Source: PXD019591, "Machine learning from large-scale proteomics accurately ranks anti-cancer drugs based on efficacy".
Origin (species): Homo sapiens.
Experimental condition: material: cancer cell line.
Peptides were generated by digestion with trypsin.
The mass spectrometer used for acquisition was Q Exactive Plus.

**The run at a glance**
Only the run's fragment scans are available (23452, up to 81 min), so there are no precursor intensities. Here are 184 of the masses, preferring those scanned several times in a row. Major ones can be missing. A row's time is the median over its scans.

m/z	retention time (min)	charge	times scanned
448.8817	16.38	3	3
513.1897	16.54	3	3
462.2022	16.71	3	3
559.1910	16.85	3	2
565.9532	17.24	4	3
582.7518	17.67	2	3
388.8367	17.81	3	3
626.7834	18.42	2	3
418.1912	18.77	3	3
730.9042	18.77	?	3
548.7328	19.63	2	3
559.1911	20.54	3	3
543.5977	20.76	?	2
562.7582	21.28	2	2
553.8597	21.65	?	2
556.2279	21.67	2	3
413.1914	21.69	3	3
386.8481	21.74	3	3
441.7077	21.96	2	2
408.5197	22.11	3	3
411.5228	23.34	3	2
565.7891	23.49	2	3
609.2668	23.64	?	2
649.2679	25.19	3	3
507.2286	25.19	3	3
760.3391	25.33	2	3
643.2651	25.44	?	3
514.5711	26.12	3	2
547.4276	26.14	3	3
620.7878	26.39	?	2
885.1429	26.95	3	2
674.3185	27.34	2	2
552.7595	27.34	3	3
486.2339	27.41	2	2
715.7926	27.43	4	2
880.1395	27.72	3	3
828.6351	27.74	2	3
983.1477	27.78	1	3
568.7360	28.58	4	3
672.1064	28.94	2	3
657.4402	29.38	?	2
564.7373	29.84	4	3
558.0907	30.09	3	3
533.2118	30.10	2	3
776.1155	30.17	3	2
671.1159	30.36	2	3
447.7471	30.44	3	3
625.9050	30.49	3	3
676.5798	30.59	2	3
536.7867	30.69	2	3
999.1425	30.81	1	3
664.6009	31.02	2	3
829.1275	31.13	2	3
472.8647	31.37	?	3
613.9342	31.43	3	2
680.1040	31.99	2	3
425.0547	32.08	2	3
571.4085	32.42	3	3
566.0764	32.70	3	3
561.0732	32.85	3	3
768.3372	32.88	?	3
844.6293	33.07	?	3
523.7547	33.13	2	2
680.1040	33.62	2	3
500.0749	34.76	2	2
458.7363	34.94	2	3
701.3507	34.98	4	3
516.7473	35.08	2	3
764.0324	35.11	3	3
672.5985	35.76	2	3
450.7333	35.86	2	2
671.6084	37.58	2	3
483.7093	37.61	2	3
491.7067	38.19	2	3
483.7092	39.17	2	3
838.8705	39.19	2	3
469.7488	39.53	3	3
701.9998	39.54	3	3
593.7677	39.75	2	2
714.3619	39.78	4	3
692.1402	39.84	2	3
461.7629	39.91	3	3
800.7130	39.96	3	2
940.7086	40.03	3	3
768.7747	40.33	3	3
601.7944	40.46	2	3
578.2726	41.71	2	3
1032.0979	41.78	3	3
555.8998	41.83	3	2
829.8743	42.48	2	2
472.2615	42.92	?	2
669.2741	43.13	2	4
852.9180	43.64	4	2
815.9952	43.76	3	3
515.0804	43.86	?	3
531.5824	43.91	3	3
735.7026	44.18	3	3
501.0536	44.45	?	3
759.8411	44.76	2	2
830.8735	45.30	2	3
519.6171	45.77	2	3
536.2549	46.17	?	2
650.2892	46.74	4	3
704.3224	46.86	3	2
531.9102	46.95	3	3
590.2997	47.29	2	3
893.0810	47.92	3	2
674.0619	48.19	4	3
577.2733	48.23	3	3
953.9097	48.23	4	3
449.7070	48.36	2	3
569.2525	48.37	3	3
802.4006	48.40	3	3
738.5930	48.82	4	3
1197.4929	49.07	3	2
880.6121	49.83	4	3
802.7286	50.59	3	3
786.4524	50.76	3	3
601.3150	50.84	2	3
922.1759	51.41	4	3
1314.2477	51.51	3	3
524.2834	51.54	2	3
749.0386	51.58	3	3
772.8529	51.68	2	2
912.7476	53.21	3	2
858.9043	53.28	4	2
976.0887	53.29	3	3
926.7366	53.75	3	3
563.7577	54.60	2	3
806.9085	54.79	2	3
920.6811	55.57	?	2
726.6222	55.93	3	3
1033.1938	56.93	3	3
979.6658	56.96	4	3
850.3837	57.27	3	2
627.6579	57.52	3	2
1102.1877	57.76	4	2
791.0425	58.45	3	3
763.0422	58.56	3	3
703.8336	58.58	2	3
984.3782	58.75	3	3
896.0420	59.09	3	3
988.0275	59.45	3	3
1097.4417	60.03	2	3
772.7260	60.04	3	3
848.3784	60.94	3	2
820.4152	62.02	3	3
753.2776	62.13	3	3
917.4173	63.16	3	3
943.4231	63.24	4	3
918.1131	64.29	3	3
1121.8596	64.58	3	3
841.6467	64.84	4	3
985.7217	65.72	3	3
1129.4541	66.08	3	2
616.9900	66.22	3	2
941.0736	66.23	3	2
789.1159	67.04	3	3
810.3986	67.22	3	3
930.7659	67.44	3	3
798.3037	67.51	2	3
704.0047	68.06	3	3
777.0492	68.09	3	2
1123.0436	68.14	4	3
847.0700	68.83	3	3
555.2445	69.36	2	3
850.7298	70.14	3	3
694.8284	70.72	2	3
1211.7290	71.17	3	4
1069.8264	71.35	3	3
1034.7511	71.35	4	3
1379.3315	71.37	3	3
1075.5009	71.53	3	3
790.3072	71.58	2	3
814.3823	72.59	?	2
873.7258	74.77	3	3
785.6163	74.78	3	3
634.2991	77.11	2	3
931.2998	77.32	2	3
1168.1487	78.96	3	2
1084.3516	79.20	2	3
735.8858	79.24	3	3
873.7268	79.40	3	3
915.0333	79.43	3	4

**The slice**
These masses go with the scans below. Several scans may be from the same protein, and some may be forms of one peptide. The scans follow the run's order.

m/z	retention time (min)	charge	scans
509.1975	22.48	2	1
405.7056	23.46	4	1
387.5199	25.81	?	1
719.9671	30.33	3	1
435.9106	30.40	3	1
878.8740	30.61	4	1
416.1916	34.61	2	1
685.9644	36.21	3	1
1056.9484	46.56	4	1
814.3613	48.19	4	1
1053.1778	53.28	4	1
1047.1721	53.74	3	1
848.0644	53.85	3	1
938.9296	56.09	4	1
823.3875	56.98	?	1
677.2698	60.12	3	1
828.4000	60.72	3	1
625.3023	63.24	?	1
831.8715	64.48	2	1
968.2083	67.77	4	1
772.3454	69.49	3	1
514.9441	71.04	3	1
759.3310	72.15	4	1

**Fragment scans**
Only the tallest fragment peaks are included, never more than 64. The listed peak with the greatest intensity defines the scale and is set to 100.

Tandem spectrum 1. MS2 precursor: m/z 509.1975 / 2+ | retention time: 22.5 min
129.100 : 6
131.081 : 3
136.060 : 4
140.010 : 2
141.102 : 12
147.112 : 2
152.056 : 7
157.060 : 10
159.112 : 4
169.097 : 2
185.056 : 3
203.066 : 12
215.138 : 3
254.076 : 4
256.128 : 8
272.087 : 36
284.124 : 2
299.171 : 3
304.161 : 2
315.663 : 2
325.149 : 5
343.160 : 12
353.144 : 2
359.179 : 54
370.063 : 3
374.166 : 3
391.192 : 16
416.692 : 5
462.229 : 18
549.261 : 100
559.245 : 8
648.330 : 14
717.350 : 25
Proposed sequence: SDS[Phospho]VSASER [very high]
From: 17S U2 SnRNP complex component HTATSF1 (HTATSF1, O43719)
Ion assignments: 304.161 y2 +ER | 391.192 y3 +S | 462.229 y4 +A | 549.261 y5 +S | 648.330 y6 +V | 203.066 b2 +SD | 370.063 b3 +S[Phospho] | 374.166 y3-NH3 | 315.663 y6-H2O++ | 717.350 y7-H3PO4 | 359.179 y7-H3PO4++ | 416.692 y8-H3PO4++ | 185.056 b2-H2O | 272.087 b3-H3PO4

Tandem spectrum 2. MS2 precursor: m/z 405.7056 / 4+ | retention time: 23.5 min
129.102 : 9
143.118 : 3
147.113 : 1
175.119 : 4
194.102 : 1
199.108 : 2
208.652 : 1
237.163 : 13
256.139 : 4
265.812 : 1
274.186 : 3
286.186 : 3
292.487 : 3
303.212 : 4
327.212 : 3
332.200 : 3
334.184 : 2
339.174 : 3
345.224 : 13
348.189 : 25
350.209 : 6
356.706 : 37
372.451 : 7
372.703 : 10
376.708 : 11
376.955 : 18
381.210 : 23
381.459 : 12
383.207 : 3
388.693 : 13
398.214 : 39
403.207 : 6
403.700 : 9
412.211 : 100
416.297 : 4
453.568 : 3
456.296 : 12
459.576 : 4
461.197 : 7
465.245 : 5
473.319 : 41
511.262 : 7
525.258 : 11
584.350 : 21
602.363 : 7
Proposed sequence: S[Phospho]RERPSQPEGLRK [moderate] or SRERPS[Phospho]QPEGLRK [very low]
From: Eukaryotic translation initiation factor 4 gamma 1 (EIF4G1, Q04637)
Ion assignments under the best match: 147.113 y1 +K | 303.212 y2 +R | 416.297 y3 +L | 208.652 y3++ | 473.319 y4 +G | 237.163 y4++ | 602.363 y5 +E | 350.209 y6++ +P | 461.197 b7++ | 129.102 y1-H2O | 286.186 y2-NH3 | 456.296 y4-NH3 | 584.350 y5-H2O | 256.139 b4-H3PO4++ | 348.189 b6-H3PO4++ | 412.211 b7-H3PO4++ | 525.258 b9-H3PO4++ | 381.210 p-H3PO4++++ | 327.212 internal GLR | 381.459 p-H3PO4++++ isotope

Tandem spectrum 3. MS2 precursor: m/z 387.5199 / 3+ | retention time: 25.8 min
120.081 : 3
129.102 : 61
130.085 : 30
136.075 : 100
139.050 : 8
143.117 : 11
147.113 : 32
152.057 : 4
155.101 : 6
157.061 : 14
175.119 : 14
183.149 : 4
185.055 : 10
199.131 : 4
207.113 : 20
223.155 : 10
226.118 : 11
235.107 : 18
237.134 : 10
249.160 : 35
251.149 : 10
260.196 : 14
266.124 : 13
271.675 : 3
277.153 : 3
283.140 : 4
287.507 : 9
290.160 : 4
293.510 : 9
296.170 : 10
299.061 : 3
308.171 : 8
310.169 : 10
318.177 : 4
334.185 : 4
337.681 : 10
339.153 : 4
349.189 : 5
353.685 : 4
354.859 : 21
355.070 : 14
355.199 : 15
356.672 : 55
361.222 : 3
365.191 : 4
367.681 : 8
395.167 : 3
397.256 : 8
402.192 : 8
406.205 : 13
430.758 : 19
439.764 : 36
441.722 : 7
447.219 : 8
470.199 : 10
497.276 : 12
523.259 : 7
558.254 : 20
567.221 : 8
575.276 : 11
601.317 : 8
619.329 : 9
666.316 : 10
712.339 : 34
Proposed sequence: S[Phospho]DERPVHIK [very high]
From: E3 ubiquitin-protein ligase TRIM33 (TRIM33, Q9UPN9)
Ion assignments: 147.113 y1 +K | 260.196 y2 +I | 397.256 y3 +H | 199.131 y3++ | 439.764 y7++ | 293.510 y7+++ | 497.276 y8++ +D | 129.102 y1-H2O | 130.085 y1-NH3 | 430.758 y7-H2O++ | 185.055 b2-H3PO4 | 470.199 b4-H3PO4 | 666.316 b6-H3PO4 | 402.192 b7-H3PO4++ | 354.859 p-H3PO4+++ | 334.185 internal PVH
Likely co-fragmented peptide: LYAVHQEGNK, 3+, precursor 386.87. Ions: 277.153 b2 | 318.177 y3 | 447.219 y4 | 575.276 y5 | 712.339 y6

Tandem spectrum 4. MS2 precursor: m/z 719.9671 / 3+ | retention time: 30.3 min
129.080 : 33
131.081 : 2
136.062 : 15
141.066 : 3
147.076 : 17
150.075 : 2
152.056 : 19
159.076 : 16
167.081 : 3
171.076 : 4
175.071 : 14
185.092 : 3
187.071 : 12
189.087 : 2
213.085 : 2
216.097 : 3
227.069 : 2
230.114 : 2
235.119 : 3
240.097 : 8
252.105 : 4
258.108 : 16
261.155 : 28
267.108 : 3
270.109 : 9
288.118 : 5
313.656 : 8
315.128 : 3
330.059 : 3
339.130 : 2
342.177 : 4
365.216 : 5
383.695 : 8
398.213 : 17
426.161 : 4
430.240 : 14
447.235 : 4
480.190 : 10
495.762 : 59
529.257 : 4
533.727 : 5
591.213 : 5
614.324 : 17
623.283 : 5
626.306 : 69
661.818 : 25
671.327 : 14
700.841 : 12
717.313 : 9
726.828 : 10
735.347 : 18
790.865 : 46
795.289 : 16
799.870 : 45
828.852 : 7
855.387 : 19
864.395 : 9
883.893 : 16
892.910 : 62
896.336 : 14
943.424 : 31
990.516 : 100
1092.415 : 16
Proposed sequence: SSTGEES[Phospho]GSEHPPAVPMHNK [high] or SSTGEESGS[Phospho]EHPPAVPMHNK [very low]
From: Ribosomal RNA processing protein 1 homolog B (RRP1B, Q14684)
Ion assignments under the best match: 261.155 y2 +NK | 131.081 y2++ | 398.213 y3 +H | 529.257 y4 +M | 626.306 y5 +P | 313.656 y5++ | 447.235 y8++ +PAV | 990.516 y9 +P | 495.762 y9++ | 700.841 y13++ | 175.071 b2 +SS | 735.347 y14-H3PO4++ | 799.870 y15-H3PO4++ | 864.395 y16-H3PO4++ | 892.910 y17-H3PO4++ | 943.424 y18-H3PO4++ | 258.108 b3-H2O | 315.128 b4-H2O | 147.076 a2 | 141.066 internal TG-H2O | 159.076 internal TG | 171.076 internal ST-H2O | 187.071 internal GE | 189.087 internal ST | 235.119 internal HP | 267.108 internal EH | 270.109 internal TGE-H2O | 288.118 internal TGE | 365.216 internal PPAV

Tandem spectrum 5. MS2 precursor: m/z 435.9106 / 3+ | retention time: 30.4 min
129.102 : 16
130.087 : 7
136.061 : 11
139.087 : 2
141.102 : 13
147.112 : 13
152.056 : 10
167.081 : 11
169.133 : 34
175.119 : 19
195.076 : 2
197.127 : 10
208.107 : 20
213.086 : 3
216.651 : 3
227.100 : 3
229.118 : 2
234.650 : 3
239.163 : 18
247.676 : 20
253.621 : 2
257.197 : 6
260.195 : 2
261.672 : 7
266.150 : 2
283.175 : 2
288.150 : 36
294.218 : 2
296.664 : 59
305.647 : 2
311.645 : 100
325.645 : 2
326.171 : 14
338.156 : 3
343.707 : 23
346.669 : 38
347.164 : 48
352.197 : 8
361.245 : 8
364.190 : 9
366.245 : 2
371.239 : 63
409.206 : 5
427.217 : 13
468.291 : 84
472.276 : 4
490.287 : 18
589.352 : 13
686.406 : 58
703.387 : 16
Proposed sequence: KKS[Phospho]PVPVETLK [very high]
From: Leucine-rich repeat flightless-interacting protein 1 (LRRFIP1, Q32MZ4)
Ion assignments: 147.112 y1 +K | 260.195 y2 +L | 361.245 y3 +T | 490.287 y4 +E | 589.352 y5 +V | 686.406 y6 +P | 343.707 y6++ | 257.197 b2 +KK | 129.102 b2++ | 130.087 y1-NH3 | 472.276 y4-H2O | 261.672 b5-H3PO4++ | 326.171 internal PVE | 427.217 internal PVET

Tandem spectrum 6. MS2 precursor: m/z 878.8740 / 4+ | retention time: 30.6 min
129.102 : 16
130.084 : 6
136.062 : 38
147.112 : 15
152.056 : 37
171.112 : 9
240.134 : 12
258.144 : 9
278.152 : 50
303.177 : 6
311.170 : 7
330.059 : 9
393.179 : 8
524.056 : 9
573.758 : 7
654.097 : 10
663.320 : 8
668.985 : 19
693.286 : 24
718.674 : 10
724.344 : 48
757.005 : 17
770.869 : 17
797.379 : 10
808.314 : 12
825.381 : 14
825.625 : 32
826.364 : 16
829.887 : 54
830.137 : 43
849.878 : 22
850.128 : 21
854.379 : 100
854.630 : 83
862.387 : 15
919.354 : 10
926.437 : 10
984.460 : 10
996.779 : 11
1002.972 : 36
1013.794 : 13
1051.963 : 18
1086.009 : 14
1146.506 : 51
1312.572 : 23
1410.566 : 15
Proposed sequence: LGSASSS[Phospho]HGSIQESHKASRDPS[Phospho]PIQDGNEDMK [very low] or LGSASSSHGSIQESHKAS[Phospho]RDPS[Phospho]PIQDGNEDMK [very low] or LGSASSSHGSIQES[Phospho]HKASRDPS[Phospho]PIQDGNEDMK [very low] or LGSASSSHGS[Phospho]IQESHKASRDPS[Phospho]PIQDGNEDMK [very low]
From: Calcium/calmodulin-dependent protein kinase type IV (CAMK4, Q16566), if the peptide is right
Ion assignments under the best match: 147.112 y1 +K | 278.152 y2 +M | 393.179 y3 +D | 693.286 y6 +GNE | 808.314 y7 +D | 1146.506 y10 +PIQ | 573.758 y10++ | 1410.566 y12 +PS[Phospho] | 171.112 b2 +LG | 258.144 b3 +S | 1051.963 b20++ | 129.102 y1-H2O | 130.084 y1-NH3 | 1312.572 y12-H3PO4 | 240.134 b3-H2O | 311.170 b4-H2O | 1002.972 b20-H3PO4++ | 854.379 p-H3PO4++++ | 854.630 p-H3PO4++++ isotope

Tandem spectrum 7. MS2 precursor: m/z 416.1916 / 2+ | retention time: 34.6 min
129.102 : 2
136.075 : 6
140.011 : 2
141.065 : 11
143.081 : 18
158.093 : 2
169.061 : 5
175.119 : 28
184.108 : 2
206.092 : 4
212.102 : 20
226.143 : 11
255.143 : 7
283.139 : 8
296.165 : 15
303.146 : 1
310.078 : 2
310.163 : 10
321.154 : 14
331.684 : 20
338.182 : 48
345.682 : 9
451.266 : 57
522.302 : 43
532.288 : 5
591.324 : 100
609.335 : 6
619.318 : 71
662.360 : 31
Proposed sequence: AAS[Phospho]AIYR [very high]
From: a variant or close relative of RNA-binding protein Raly (RALY, Q9UKM9)
Ion assignments: 175.119 y1 +R | 338.182 y2 +Y | 451.266 y3 +I | 522.302 y4 +A | 143.081 b2 +AA | 310.078 b3 +S[Phospho] | 158.093 y1-NH3 | 321.154 y2-NH3 | 591.324 y5-H3PO4 | 296.165 y5-H3PO4++ | 662.360 y6-H3PO4 | 331.684 y6-H3PO4++ | 212.102 b3-H3PO4 | 283.139 b4-H3PO4 | 136.075 imm Y

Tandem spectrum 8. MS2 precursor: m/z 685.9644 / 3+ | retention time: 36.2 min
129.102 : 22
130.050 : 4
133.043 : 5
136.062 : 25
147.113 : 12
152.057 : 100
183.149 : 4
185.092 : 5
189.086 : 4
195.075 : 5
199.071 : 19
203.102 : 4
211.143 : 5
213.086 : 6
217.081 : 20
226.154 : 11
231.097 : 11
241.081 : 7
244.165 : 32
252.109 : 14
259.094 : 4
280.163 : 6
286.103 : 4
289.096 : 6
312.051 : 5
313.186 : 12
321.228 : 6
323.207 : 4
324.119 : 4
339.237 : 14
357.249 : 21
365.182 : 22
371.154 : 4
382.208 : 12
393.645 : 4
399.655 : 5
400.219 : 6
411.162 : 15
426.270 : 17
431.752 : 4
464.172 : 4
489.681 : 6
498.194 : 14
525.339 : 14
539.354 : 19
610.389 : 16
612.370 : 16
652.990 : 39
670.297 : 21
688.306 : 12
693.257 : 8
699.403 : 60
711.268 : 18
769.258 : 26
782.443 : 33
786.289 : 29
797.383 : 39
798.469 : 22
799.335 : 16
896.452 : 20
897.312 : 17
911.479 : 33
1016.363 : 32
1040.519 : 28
Proposed sequence: KPLSLAGDEETEC[Carbamidomethyl]QSS[Phospho]PK [high]
From: tRNA 2'-phosphotransferase 1 (TRPT1, Q86TN4)
Ion assignments: 147.113 y1 +K | 244.165 y2 +P | 411.162 y3 +S[Phospho] | 498.194 y4 +S | 786.289 y6 +C[Carbamidomethyl]Q | 393.645 y6++ | 1016.363 y8 +TE | 226.154 b2 +KP | 339.237 b3 +L | 426.270 b4 +S | 539.354 b5 +L | 610.389 b6 +A | 782.443 b8 +GD | 911.479 b9 +E | 1040.519 b10 +E | 129.102 y1-H2O | 313.186 y3-H3PO4 | 400.219 y4-H3PO4 | 688.306 y6-H3PO4 | 769.258 y6-NH3 | 897.312 y7-H2O | 321.228 b3-H2O | 133.043 imm C(cam)

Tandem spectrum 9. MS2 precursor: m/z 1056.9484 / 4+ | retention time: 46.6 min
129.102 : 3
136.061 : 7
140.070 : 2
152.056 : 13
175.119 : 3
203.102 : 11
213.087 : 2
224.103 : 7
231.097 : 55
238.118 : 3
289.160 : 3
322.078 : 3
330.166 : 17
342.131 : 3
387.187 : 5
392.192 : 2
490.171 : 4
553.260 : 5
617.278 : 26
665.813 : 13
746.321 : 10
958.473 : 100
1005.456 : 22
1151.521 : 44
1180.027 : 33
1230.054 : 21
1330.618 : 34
Proposed sequence: TEVPGS[Phospho]PAGTEGNC[Carbamidomethyl]QEATGPSTVDTQNEPLDMKEPDEEK [moderate] or TEVPGSPAGT[Phospho]EGNC[Carbamidomethyl]QEATGPSTVDTQNEPLDMKEPDEEK [very low]
From: Leucine-rich repeat flightless-interacting protein 1 (LRRFIP1, Q32MZ4)
Ion assignments under the best match: 203.102 y3++ +EEK | 617.278 y5 +PD | 746.321 y6 +E | 1005.456 y8 +MK | 1330.618 y11 +PLD | 665.813 y11++ | 1151.521 y20++ | 1180.027 y21++ +G | 231.097 b2 +TE | 330.166 b3 +V | 129.102 y1-H2O | 387.187 y3-H2O | 213.087 b2-H2O | 553.260 b6-H3PO4 | 322.078 internal PGS[Phospho] | 342.131 internal EPD | 490.171 internal PGS[Phospho]PA

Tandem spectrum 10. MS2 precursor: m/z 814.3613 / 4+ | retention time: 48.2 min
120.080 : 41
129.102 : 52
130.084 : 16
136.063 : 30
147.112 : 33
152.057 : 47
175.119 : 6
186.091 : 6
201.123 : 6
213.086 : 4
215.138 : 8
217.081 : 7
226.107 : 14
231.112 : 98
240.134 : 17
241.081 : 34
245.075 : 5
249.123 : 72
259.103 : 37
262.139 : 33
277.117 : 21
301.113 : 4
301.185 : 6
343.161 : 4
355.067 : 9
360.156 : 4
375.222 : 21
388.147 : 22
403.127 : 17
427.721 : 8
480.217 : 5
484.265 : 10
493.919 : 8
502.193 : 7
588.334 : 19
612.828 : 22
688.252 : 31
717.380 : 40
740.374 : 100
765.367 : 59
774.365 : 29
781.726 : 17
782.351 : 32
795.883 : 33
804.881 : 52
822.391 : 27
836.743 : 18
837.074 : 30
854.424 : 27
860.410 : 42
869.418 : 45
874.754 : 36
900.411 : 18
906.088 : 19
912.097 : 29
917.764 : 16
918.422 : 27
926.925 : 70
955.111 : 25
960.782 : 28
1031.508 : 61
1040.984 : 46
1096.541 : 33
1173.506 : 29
Proposed sequence: EFEENGLEKDLDEEGS[Phospho]EKELHENVLDK [very high]
From: 17S U2 SnRNP complex component HTATSF1 (HTATSF1, O43719)
Ion assignments: 147.112 y1 +K | 262.139 y2 +D | 375.222 y3 +L | 588.334 y5 +NV | 717.380 y6 +E | 854.424 y7 +H | 427.721 y7++ | 484.265 y8++ +L | 612.828 y10++ +KE | 918.422 y15++ | 277.117 b2 +EF | 129.102 y1-H2O | 130.084 y1-NH3 | 740.374 y13-H3PO4++ | 804.881 y14-H3PO4++ | 926.925 y16-H3PO4++ | 1040.984 y18-H3PO4++ | 259.103 b2-H2O | 388.147 b3-H2O | 688.252 b6-H2O | 1173.506 b10-H2O | 249.123 a2 | 217.081 internal DE-CO | 245.075 internal DE | 301.113 internal ENG | 343.161 internal ENV | 480.217 internal HENV | 120.080 imm F

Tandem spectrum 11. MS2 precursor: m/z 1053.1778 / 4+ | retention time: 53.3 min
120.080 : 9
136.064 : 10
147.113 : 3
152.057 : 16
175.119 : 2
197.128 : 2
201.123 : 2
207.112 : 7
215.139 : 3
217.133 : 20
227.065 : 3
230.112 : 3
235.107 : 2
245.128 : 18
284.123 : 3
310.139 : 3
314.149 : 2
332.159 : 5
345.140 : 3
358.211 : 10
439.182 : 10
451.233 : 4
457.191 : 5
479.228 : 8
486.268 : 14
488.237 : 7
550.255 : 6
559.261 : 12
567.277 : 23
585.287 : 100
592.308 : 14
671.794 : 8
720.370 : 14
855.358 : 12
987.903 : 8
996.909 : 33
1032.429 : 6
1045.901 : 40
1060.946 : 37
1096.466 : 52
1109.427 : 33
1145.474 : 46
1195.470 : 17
Proposed sequence: FSPFLQTAEDNTQDEVAGAPADHHGPS[Phospho]DEEQGS[Phospho]PPEDK [moderate] or FSPFLQTAEDNT[Phospho]QDEVAGAPADHHGPSDEEQGS[Phospho]PPEDK [very low]
From: Ras-responsive element-binding protein 1 (RREB1, Q92766)
Ion assignments under the best match: 147.113 y1 +K | 488.237 y4 +PED | 585.287 y5 +P | 235.107 b2 +FS | 332.159 b3 +P | 479.228 b4 +F | 592.308 b5 +L | 720.370 b6 +Q | 567.277 y5-H2O | 1045.901 y19-H3PO4++ | 314.149 b3-H2O | 207.112 a2 | 451.233 a4 | 217.133 internal PF-CO | 230.112 internal QT | 245.128 internal PF | 284.123 internal PAD | 345.140 internal TQD | 358.211 internal PFL | 439.182 internal PPED | 486.268 internal PFLQ | 120.080 imm F

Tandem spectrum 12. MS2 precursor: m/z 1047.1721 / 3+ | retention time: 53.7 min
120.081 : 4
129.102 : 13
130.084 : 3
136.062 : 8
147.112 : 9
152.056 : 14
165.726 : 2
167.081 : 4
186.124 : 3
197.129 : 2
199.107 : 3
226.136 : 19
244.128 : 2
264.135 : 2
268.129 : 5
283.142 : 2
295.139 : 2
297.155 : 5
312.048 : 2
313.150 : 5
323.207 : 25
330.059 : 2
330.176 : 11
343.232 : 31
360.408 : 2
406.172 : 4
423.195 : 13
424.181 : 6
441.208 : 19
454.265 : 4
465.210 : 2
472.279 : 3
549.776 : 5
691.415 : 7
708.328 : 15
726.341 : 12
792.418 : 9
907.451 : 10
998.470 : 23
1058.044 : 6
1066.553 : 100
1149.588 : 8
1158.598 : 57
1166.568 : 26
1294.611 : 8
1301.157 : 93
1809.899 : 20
Proposed sequence: GSVS[Phospho]QPSTPSPPKPTGIFQTSANSSFEPVK [moderate] or GS[Phospho]VSQPSTPSPPKPTGIFQTSANSSFEPVK [very low]
From: Protein transport protein Sec16A (SEC16A, O15027)
Ion assignments under the best match: 147.112 y1 +K | 343.232 y3 +PV | 472.279 y4 +E | 907.451 y8 | 1166.568 y11 +TSA | 1294.611 y12 +Q | 1809.899 y17 | 1066.553 y20++ +PPK | 1158.598 y22++ +PS | 1301.157 y25++ +PST | 244.128 b3 +GSV | 129.102 y1-H2O | 454.265 y4-H2O | 1058.044 y20-NH3++ | 1149.588 y22-H2O++ | 313.150 b4-H3PO4 | 441.208 b5-H3PO4 | 726.341 b8-H3PO4 | 197.129 internal PV | 199.107 internal TP | 323.207 internal PPK | 120.081 imm F

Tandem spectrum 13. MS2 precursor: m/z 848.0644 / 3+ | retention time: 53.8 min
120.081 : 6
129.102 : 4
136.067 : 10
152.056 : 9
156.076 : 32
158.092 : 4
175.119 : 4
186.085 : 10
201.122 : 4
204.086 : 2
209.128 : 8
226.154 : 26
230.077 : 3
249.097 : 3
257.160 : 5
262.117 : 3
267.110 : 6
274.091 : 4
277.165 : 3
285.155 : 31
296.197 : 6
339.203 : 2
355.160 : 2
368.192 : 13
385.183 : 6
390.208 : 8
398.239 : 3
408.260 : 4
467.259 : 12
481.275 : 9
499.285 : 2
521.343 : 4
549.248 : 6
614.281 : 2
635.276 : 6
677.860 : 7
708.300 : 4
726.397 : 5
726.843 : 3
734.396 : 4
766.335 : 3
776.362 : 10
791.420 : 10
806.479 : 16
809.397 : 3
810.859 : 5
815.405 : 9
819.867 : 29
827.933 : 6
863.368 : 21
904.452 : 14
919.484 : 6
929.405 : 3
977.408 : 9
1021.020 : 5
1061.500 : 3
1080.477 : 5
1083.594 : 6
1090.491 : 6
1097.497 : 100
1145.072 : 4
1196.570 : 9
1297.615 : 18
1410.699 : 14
Proposed sequence: KPS[Phospho]LIGLDPEQGHLNPMSYTQH [very high]
From: Phosphatidylinositol 3,4,5-trisphosphate-dependent Rac exchanger 1 protein (PREX1, Q8TCU6)
Ion assignments: 156.076 y1 +H | 385.183 y3 +TQ | 635.276 y5 +SY | 863.368 y7 +PM | 977.408 y8 +N | 1090.491 y9 +L | 614.281 y10++ +H | 819.867 y14++ | 226.154 b2 +KP | 904.452 b8 | 726.843 b13++ | 267.110 y2-NH3 | 810.859 y14-H2O++ | 209.128 b2-NH3 | 408.260 b4-H3PO4 | 521.343 b5-H3PO4 | 806.479 b8-H3PO4 | 1297.615 b12-H2O | 677.860 b13-H3PO4++ | 734.396 b14-H3PO4++ | 791.420 b15-H3PO4++ | 1145.072 b21-H3PO4++ | 815.405 p-H3PO4+++ | 158.092 internal QG-CO | 186.085 internal QG | 355.160 internal PEQ | 708.300 internal PMSYTQ

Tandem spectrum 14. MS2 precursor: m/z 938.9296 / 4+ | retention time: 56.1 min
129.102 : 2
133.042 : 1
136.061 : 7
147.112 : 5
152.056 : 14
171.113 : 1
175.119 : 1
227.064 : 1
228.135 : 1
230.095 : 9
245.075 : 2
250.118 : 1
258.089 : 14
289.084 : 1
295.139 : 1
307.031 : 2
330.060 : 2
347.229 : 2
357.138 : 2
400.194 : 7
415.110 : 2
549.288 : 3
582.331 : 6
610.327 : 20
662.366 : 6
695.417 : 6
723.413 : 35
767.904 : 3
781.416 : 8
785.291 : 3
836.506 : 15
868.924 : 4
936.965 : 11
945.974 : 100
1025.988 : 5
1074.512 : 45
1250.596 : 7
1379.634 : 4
Proposed sequence: RNEPIIIS[Phospho]DDDEQPC[Carbamidomethyl]PGSDTSSAHYIILSDSLK [high]
From: E3 ubiquitin-protein ligase SHPRH (SHPRH, Q149N8)
Ion assignments: 147.112 y1 +K | 347.229 y3 +SL | 549.288 y5 +SD | 662.366 y6 +L | 767.904 y14++ | 868.924 y16++ +SD | 945.974 y18++ +PG | 1025.988 y19++ +C[Carbamidomethyl] | 1074.512 y20++ +P | 400.194 b3 +RNE | 610.327 b5 +PI | 723.413 b6 +I | 836.506 b7 +I | 129.102 y1-H2O | 936.965 y18-H2O++ | 1250.596 b11-H3PO4 | 1379.634 b12-H3PO4 | 582.331 a5 | 695.417 a6 | 227.064 internal DE-H2O | 230.095 internal PC[Carbamidomethyl]-CO | 245.075 internal DE | 258.089 internal PC[Carbamidomethyl] | 357.138 internal PGSD | 133.042 imm C(cam)

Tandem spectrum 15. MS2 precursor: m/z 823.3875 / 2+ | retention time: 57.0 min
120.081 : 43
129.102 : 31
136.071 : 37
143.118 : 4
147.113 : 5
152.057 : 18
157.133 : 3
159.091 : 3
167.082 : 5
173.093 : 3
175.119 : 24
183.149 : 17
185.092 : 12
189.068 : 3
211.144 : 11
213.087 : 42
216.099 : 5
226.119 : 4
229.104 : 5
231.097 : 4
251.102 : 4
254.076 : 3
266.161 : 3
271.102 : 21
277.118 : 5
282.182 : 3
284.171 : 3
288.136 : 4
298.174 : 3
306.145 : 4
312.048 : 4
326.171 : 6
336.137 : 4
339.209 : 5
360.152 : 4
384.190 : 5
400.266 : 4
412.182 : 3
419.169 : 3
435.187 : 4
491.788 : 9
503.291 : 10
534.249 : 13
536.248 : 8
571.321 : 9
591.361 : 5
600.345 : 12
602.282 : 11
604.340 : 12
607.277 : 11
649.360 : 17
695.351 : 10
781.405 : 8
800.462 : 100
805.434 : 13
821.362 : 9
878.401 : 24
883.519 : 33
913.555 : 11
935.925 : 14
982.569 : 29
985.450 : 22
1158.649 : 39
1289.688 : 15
Proposed sequence: MGFTEVT[Phospho]PVTGASLR [high]
From: Double-stranded RNA-specific adenosine deaminase (ADAR, P55265)
Ion assignments: 175.119 y1 +R | 503.291 y5 | 604.340 y6 +T | 800.462 y8 +PV | 189.068 b2 +MG | 336.137 b3 +F | 982.569 y10-H3PO4 | 491.788 y10-H3PO4++ | 419.169 b4-H2O | 216.099 internal GAS | 288.136 internal GFT-H2O | 298.174 internal PVT | 306.145 internal GFT | 435.187 internal GFTE | 120.081 imm F

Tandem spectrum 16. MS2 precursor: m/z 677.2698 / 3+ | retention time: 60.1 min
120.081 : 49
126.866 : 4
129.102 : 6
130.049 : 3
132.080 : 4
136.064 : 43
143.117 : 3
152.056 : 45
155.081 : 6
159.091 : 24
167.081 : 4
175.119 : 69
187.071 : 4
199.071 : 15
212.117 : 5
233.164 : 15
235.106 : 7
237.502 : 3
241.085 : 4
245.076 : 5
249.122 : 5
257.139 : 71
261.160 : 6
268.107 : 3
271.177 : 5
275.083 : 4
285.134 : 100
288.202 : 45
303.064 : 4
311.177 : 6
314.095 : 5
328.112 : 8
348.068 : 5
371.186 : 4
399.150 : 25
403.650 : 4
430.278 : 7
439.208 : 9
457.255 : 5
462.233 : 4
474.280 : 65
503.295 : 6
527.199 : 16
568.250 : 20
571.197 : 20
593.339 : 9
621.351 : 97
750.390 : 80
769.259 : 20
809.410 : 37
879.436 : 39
Proposed sequence: HFPGEDGDT[Phospho]DEEFWIR [very high]
From: Chromatin remodeling regulator CECR2 (CECR2, Q9BXF3)
Ion assignments: 175.119 y1 +R | 288.202 y2 +I | 474.280 y3 +W | 621.351 y4 +F | 311.177 y4++ | 750.390 y5 +E | 879.436 y6 +E | 285.134 b2 +HF | 439.208 b4 +PG | 568.250 b5 +E | 271.177 y2-NH3 | 457.255 y3-NH3 | 527.199 b10-H3PO4++ | 257.139 a2 | 155.081 internal PG | 187.071 internal GE | 245.076 internal ED | 399.150 internal PGED | 571.197 internal PGEDGD | 120.081 imm F | 159.091 imm W

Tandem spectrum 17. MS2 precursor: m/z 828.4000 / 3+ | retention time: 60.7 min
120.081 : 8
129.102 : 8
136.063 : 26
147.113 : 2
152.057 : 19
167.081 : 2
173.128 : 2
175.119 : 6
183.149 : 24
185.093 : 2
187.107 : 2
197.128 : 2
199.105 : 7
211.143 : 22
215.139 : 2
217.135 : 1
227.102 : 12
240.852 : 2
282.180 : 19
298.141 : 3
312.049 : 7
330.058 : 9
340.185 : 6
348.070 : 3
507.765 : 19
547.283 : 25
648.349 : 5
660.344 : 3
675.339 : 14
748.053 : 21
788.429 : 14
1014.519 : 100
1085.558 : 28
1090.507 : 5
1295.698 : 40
Proposed sequence: SSVKT[Phospho]PES[Phospho]IVPIAPELQPSTSR [very low] or S[Phospho]SVKT[Phospho]PESIVPIAPELQPSTSR [very low] or SS[Phospho]VKTPES[Phospho]IVPIAPELQPSTSR [very low] or S[Phospho]SVKTPES[Phospho]IVPIAPELQPSTSR [very low]
From: Mediator of DNA damage checkpoint protein 1 (MDC1, Q14676), if the peptide is right
Ion assignments under the best match: 175.119 y1 +R | 547.283 y5 | 675.339 y6 +Q | 788.429 y7 +L | 1014.519 y9 +PE | 507.765 y9++ | 1085.558 y10 +A | 1295.698 y12 +PI | 648.349 y12++ | 1090.507 b10-H3PO4 | 167.081 internal PS-H2O | 183.149 internal PI-CO | 185.093 internal PS | 187.107 internal SV | 197.128 internal VP | 211.143 internal PI | 227.102 internal PE | 282.180 internal PIA | 298.141 internal APE | 340.185 internal PEL

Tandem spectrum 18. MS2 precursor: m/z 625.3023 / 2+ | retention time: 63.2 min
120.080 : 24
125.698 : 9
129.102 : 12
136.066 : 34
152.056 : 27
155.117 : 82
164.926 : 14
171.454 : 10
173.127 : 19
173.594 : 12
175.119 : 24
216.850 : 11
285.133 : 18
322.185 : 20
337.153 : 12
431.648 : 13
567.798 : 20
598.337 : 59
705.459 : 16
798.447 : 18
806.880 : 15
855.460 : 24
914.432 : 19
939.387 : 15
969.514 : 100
Proposed sequence: S[Phospho]INGSLYIFR [very high]
From: Phosphatidylinositol 3,4,5-trisphosphate-dependent Rac exchanger 1 protein (PREX1, Q8TCU6)
Ion assignments: 175.119 y1 +R | 322.185 y2 +F | 598.337 y4 +YI | 798.447 y6 +SL | 855.460 y7 +G | 969.514 y8 +N | 120.080 imm F

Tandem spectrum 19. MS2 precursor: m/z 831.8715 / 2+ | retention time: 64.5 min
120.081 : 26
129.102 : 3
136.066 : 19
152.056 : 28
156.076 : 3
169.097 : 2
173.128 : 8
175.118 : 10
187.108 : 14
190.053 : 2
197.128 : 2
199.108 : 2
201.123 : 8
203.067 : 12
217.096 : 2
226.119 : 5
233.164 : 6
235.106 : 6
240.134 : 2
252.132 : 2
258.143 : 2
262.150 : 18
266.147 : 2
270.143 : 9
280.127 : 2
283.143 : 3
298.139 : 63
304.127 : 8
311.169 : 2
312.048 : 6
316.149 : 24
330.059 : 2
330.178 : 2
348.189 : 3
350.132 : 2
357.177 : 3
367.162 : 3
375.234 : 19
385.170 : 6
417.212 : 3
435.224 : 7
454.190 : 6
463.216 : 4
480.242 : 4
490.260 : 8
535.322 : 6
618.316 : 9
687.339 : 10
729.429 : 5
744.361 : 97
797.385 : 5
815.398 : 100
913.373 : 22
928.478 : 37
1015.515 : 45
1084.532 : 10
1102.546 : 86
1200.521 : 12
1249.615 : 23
Proposed sequence: DSLFSSLAGS[Phospho]QDLSR [very high]
From: Rho guanine nucleotide exchange factor 18 (ARHGEF18, Q6ZSZ5)
Ion assignments: 175.118 y1 +R | 262.150 y2 +S | 375.234 y3 +L | 490.260 y4 +D | 618.316 y5 +Q | 913.373 y8 +AGS[Phospho] | 1200.521 y11 +SSL | 203.067 b2 +DS | 316.149 b3 +L | 463.216 b4 +F | 687.339 y6-H3PO4 | 744.361 y7-H3PO4 | 815.398 y8-H3PO4 | 928.478 y9-H3PO4 | 1015.515 y10-H3PO4 | 1102.546 y11-H3PO4 | 1249.615 y12-H3PO4 | 298.139 b3-H2O | 435.224 a4 | 173.128 internal SL-CO | 201.123 internal SL | 217.096 internal FS-H2O | 235.106 internal FS | 330.178 internal SLF-H2O | 348.189 internal SLF | 357.177 internal QDL | 120.081 imm F

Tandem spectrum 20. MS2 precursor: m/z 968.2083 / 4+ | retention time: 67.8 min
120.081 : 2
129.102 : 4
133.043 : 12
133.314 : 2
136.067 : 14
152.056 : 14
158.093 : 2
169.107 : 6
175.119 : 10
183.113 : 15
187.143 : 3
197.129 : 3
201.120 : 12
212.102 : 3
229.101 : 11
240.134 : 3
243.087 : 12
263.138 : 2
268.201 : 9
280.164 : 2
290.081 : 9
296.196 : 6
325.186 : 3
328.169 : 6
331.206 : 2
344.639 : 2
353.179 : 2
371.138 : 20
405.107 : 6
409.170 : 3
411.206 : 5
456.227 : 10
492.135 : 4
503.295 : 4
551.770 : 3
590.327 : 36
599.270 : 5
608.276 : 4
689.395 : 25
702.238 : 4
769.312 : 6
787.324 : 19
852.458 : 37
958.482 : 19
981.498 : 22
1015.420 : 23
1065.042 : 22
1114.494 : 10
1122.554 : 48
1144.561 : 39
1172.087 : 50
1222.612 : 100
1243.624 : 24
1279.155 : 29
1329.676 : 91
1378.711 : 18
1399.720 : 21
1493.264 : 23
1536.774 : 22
Proposed sequence: LSLC[Carbamidomethyl]EDS[Phospho]PMVTLTVDNVHLEHGVVYEYVSTAGVR [low] or LS[Phospho]LC[Carbamidomethyl]EDSPMVTLTVDNVHLEHGVVYEYVSTAGVR [low]
From: Phosphatidylinositol 3,4,5-trisphosphate-dependent Rac exchanger 1 protein (PREX1, Q8TCU6)
Ion assignments under the best match: 175.119 y1 +R | 331.206 y3 +GV | 503.295 y5 +TA | 590.327 y6 +S | 689.395 y7 +V | 852.458 y8 +Y | 981.498 y9 +E | 1144.561 y10 +Y | 1243.624 y11 +V | 1399.720 y13 +GV | 1536.774 y14 +H | 958.482 y17++ +HLE | 1065.042 y19++ +NV | 1122.554 y20++ +D | 1172.087 y21++ +V | 1222.612 y22++ +T | 1279.155 y23++ +L | 1329.676 y24++ +T | 1493.264 y27++ +PMV | 201.120 b2 +LS | 158.093 y1-NH3 | 183.113 b2-H2O | 296.196 b3-H2O | 456.227 b4-H2O | 787.324 b7-H3PO4 | 1015.420 b9-H3PO4 | 1114.494 b10-H3PO4 | 229.101 internal PM | 263.138 internal VY | 290.081 internal C[Carbamidomethyl]E | 328.169 internal PMV | 405.107 internal C[Carbamidomethyl]ED | 133.043 imm C(cam)

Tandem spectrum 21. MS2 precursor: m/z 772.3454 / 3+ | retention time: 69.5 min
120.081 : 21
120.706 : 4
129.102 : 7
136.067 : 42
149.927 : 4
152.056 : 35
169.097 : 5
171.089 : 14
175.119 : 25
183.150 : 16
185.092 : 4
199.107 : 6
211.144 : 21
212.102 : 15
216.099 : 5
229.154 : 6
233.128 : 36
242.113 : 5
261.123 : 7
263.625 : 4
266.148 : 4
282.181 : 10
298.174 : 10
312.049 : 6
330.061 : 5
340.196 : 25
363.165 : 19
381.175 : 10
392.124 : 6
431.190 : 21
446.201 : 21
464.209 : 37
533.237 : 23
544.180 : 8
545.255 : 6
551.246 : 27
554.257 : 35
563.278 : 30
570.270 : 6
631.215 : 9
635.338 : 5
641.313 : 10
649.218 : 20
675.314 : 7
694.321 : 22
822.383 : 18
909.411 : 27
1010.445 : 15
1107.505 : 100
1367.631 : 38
Proposed sequence: [Gln->pyro-Glu]-QLS[Phospho]STSPLAPYPTSQMVSSDR [low] or [Gln->pyro-Glu]-QLSSTS[Phospho]PLAPYPTSQMVSSDR [very low] or [Gln->pyro-Glu]-QLSS[Phospho]TSPLAPYPTSQMVSSDR [very low]
From: CREB-regulated transcription coactivator 3 (CRTC3, Q6UUV7)
Ion assignments under the best match: 175.119 y1 +R | 464.209 y4 +SSD | 563.278 y5 +V | 694.321 y6 +M | 822.383 y7 +Q | 909.411 y8 +S | 1010.445 y9 +T | 1107.505 y10 +P | 554.257 y10++ | 1367.631 y12 +PY | 392.124 b3 +[Gln->pyro-Glu]-QLS[Phospho] | 446.201 y4-H2O | 545.255 y10-H2O++ | 675.314 y12-H2O++ | 381.175 b4-H3PO4 | 649.218 b6-H2O | 169.097 internal AP | 183.150 internal PL-CO | 185.092 internal SP | 199.107 internal PT | 211.144 internal PL | 216.099 internal SQ | 233.128 internal PY-CO | 261.123 internal PY | 282.181 internal PLA | 298.174 internal SPL

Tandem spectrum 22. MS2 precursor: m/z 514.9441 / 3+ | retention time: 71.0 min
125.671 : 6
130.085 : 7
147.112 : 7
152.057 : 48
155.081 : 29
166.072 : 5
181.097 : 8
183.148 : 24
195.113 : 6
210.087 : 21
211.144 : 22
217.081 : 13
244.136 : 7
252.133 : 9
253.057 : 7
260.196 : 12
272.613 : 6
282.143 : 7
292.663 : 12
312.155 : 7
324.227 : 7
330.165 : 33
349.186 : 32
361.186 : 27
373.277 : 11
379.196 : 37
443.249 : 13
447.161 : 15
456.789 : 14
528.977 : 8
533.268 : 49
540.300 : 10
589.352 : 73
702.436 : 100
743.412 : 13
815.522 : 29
Proposed sequence: AT[Phospho]PPPSPLLSELLK [high]
From: Isoform 2 of Bromodomain-containing protein 8 (BRD8, Q9H0E9-2) (or a close relative)
Ion assignments: 147.112 y1 +K | 260.196 y2 +L | 373.277 y3 +L | 589.352 y5 +SE | 702.436 y6 +L | 815.522 y7 +L | 456.789 y8++ +P | 253.057 b2 +AT[Phospho] | 447.161 b4 +PP | 130.085 y1-NH3 | 155.081 b2-H3PO4 | 252.133 b3-H3PO4 | 349.186 b4-H3PO4 | 533.268 b6-H3PO4 | 743.412 b8-H3PO4 | 183.148 internal PL-CO | 195.113 internal PP | 211.144 internal PL | 217.081 internal SE | 282.143 internal PPS | 312.155 internal LSE-H2O | 324.227 internal PLL | 330.165 internal LSE | 379.196 internal PPPS | 443.249 internal LLSE | 540.300 internal PLLSE

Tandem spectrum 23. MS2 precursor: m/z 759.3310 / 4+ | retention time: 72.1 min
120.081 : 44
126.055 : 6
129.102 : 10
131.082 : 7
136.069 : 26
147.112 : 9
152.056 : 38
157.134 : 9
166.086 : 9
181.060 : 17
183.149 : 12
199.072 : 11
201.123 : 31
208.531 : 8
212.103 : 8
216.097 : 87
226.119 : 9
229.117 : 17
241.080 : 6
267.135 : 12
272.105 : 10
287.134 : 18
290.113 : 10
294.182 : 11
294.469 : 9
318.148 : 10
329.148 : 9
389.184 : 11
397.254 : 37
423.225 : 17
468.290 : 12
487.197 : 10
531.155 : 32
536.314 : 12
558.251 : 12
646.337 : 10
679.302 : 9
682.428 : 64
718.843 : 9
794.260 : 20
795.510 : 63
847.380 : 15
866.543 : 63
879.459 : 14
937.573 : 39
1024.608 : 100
Proposed sequence: SQAS[Phospho]MVINS[Phospho]DTDDEEEVSAALTLAHLK [low] or SQASMVINS[Phospho]DT[Phospho]DDEEEVSAALTLAHLK [very low] or SQAS[Phospho]MVINSDT[Phospho]DDEEEVSAALTLAHLK [very low]
From: Mediator of DNA damage checkpoint protein 1 (MDC1, Q14676)
Ion assignments under the best match: 147.112 y1 +K | 397.254 y3 +HL | 468.290 y4 +A | 682.428 y6 +TL | 795.510 y7 +L | 866.543 y8 +A | 937.573 y9 +A | 1024.608 y10 +S | 216.097 b2 +SQ | 287.134 b3 +A | 129.102 y1-H2O | 199.072 b2-NH3 | 487.197 b5-H3PO4 | 201.123 internal EV-CO | 229.117 internal EV

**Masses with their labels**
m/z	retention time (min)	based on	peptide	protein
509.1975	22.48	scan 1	SDS[Phospho]VSASER	HTATSF1
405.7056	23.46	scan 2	S[Phospho]RERPSQPEGLRK (site uncertain)	EIF4G1
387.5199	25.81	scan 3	S[Phospho]DERPVHIK	TRIM33
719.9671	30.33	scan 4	SSTGEES[Phospho]GSEHPPAVPMHNK (site uncertain)	RRP1B
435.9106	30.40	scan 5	KKS[Phospho]PVPVETLK	LRRFIP1
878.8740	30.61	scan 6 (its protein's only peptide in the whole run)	LGSASSS[Phospho]HGSIQESHKASRDPS[Phospho]PIQDGNEDMK (only a guess)	CAMK4, if the peptide is right (rests on one peptide)
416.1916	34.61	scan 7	AAS[Phospho]AIYR	a variant or close relative of RALY
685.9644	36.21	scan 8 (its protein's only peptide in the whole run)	KPLSLAGDEETEC[Carbamidomethyl]QSS[Phospho]PK	TRPT1 (rests on one peptide)
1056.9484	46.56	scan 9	TEVPGS[Phospho]PAGTEGNC[Carbamidomethyl]QEATGPSTVDTQNEPLDMKEPDEEK (site uncertain)	LRRFIP1
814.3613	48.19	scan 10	EFEENGLEKDLDEEGS[Phospho]EKELHENVLDK	HTATSF1
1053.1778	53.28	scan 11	FSPFLQTAEDNTQDEVAGAPADHHGPS[Phospho]DEEQGS[Phospho]PPEDK (site uncertain)	RREB1
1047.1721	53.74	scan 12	GSVS[Phospho]QPSTPSPPKPTGIFQTSANSSFEPVK (site uncertain)	SEC16A
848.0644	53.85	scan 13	KPS[Phospho]LIGLDPEQGHLNPMSYTQH	PREX1
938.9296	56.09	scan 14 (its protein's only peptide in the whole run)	RNEPIIIS[Phospho]DDDEQPC[Carbamidomethyl]PGSDTSSAHYIILSDSLK	SHPRH (rests on one peptide)
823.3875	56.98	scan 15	MGFTEVT[Phospho]PVTGASLR	ADAR
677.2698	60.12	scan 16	HFPGEDGDT[Phospho]DEEFWIR	CECR2
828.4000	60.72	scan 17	SSVKT[Phospho]PES[Phospho]IVPIAPELQPSTSR (only a guess)	MDC1, if the peptide is right
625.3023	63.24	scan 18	S[Phospho]INGSLYIFR	PREX1
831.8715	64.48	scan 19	DSLFSSLAGS[Phospho]QDLSR	ARHGEF18
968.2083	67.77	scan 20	LSLC[Carbamidomethyl]EDS[Phospho]PMVTLTVDNVHLEHGVVYEYVSTAGVR (site uncertain)	PREX1
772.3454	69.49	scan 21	[Gln->pyro-Glu]-QLS[Phospho]STSPLAPYPTSQMVSSDR (site uncertain)	CRTC3
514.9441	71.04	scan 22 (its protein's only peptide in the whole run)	AT[Phospho]PPPSPLLSELLK	BRD8 (or a close relative) (rests on one peptide)
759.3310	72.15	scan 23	SQAS[Phospho]MVINS[Phospho]DTDDEEEVSAALTLAHLK (site uncertain)	MDC1

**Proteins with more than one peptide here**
- Scans 1 and 10: 2 peptides of 17S U2 SnRNP complex component HTATSF1 (HTATSF1, O43719). These scans cover residues 385-393 and 564-590 of its 755 residues.
- Scans 5 and 9: 2 peptides of Leucine-rich repeat flightless-interacting protein 1 (LRRFIP1, Q32MZ4). These scans cover residues 516-554 and 579-589 of its 808 residues.
- Scans 13, 18 and 20: 3 peptides of Phosphatidylinositol 3,4,5-trisphosphate-dependent Rac exchanger 1 protein (PREX1, Q8TCU6). These scans cover residues 319-328, 833-866 and 999-1020 of its 1659 residues.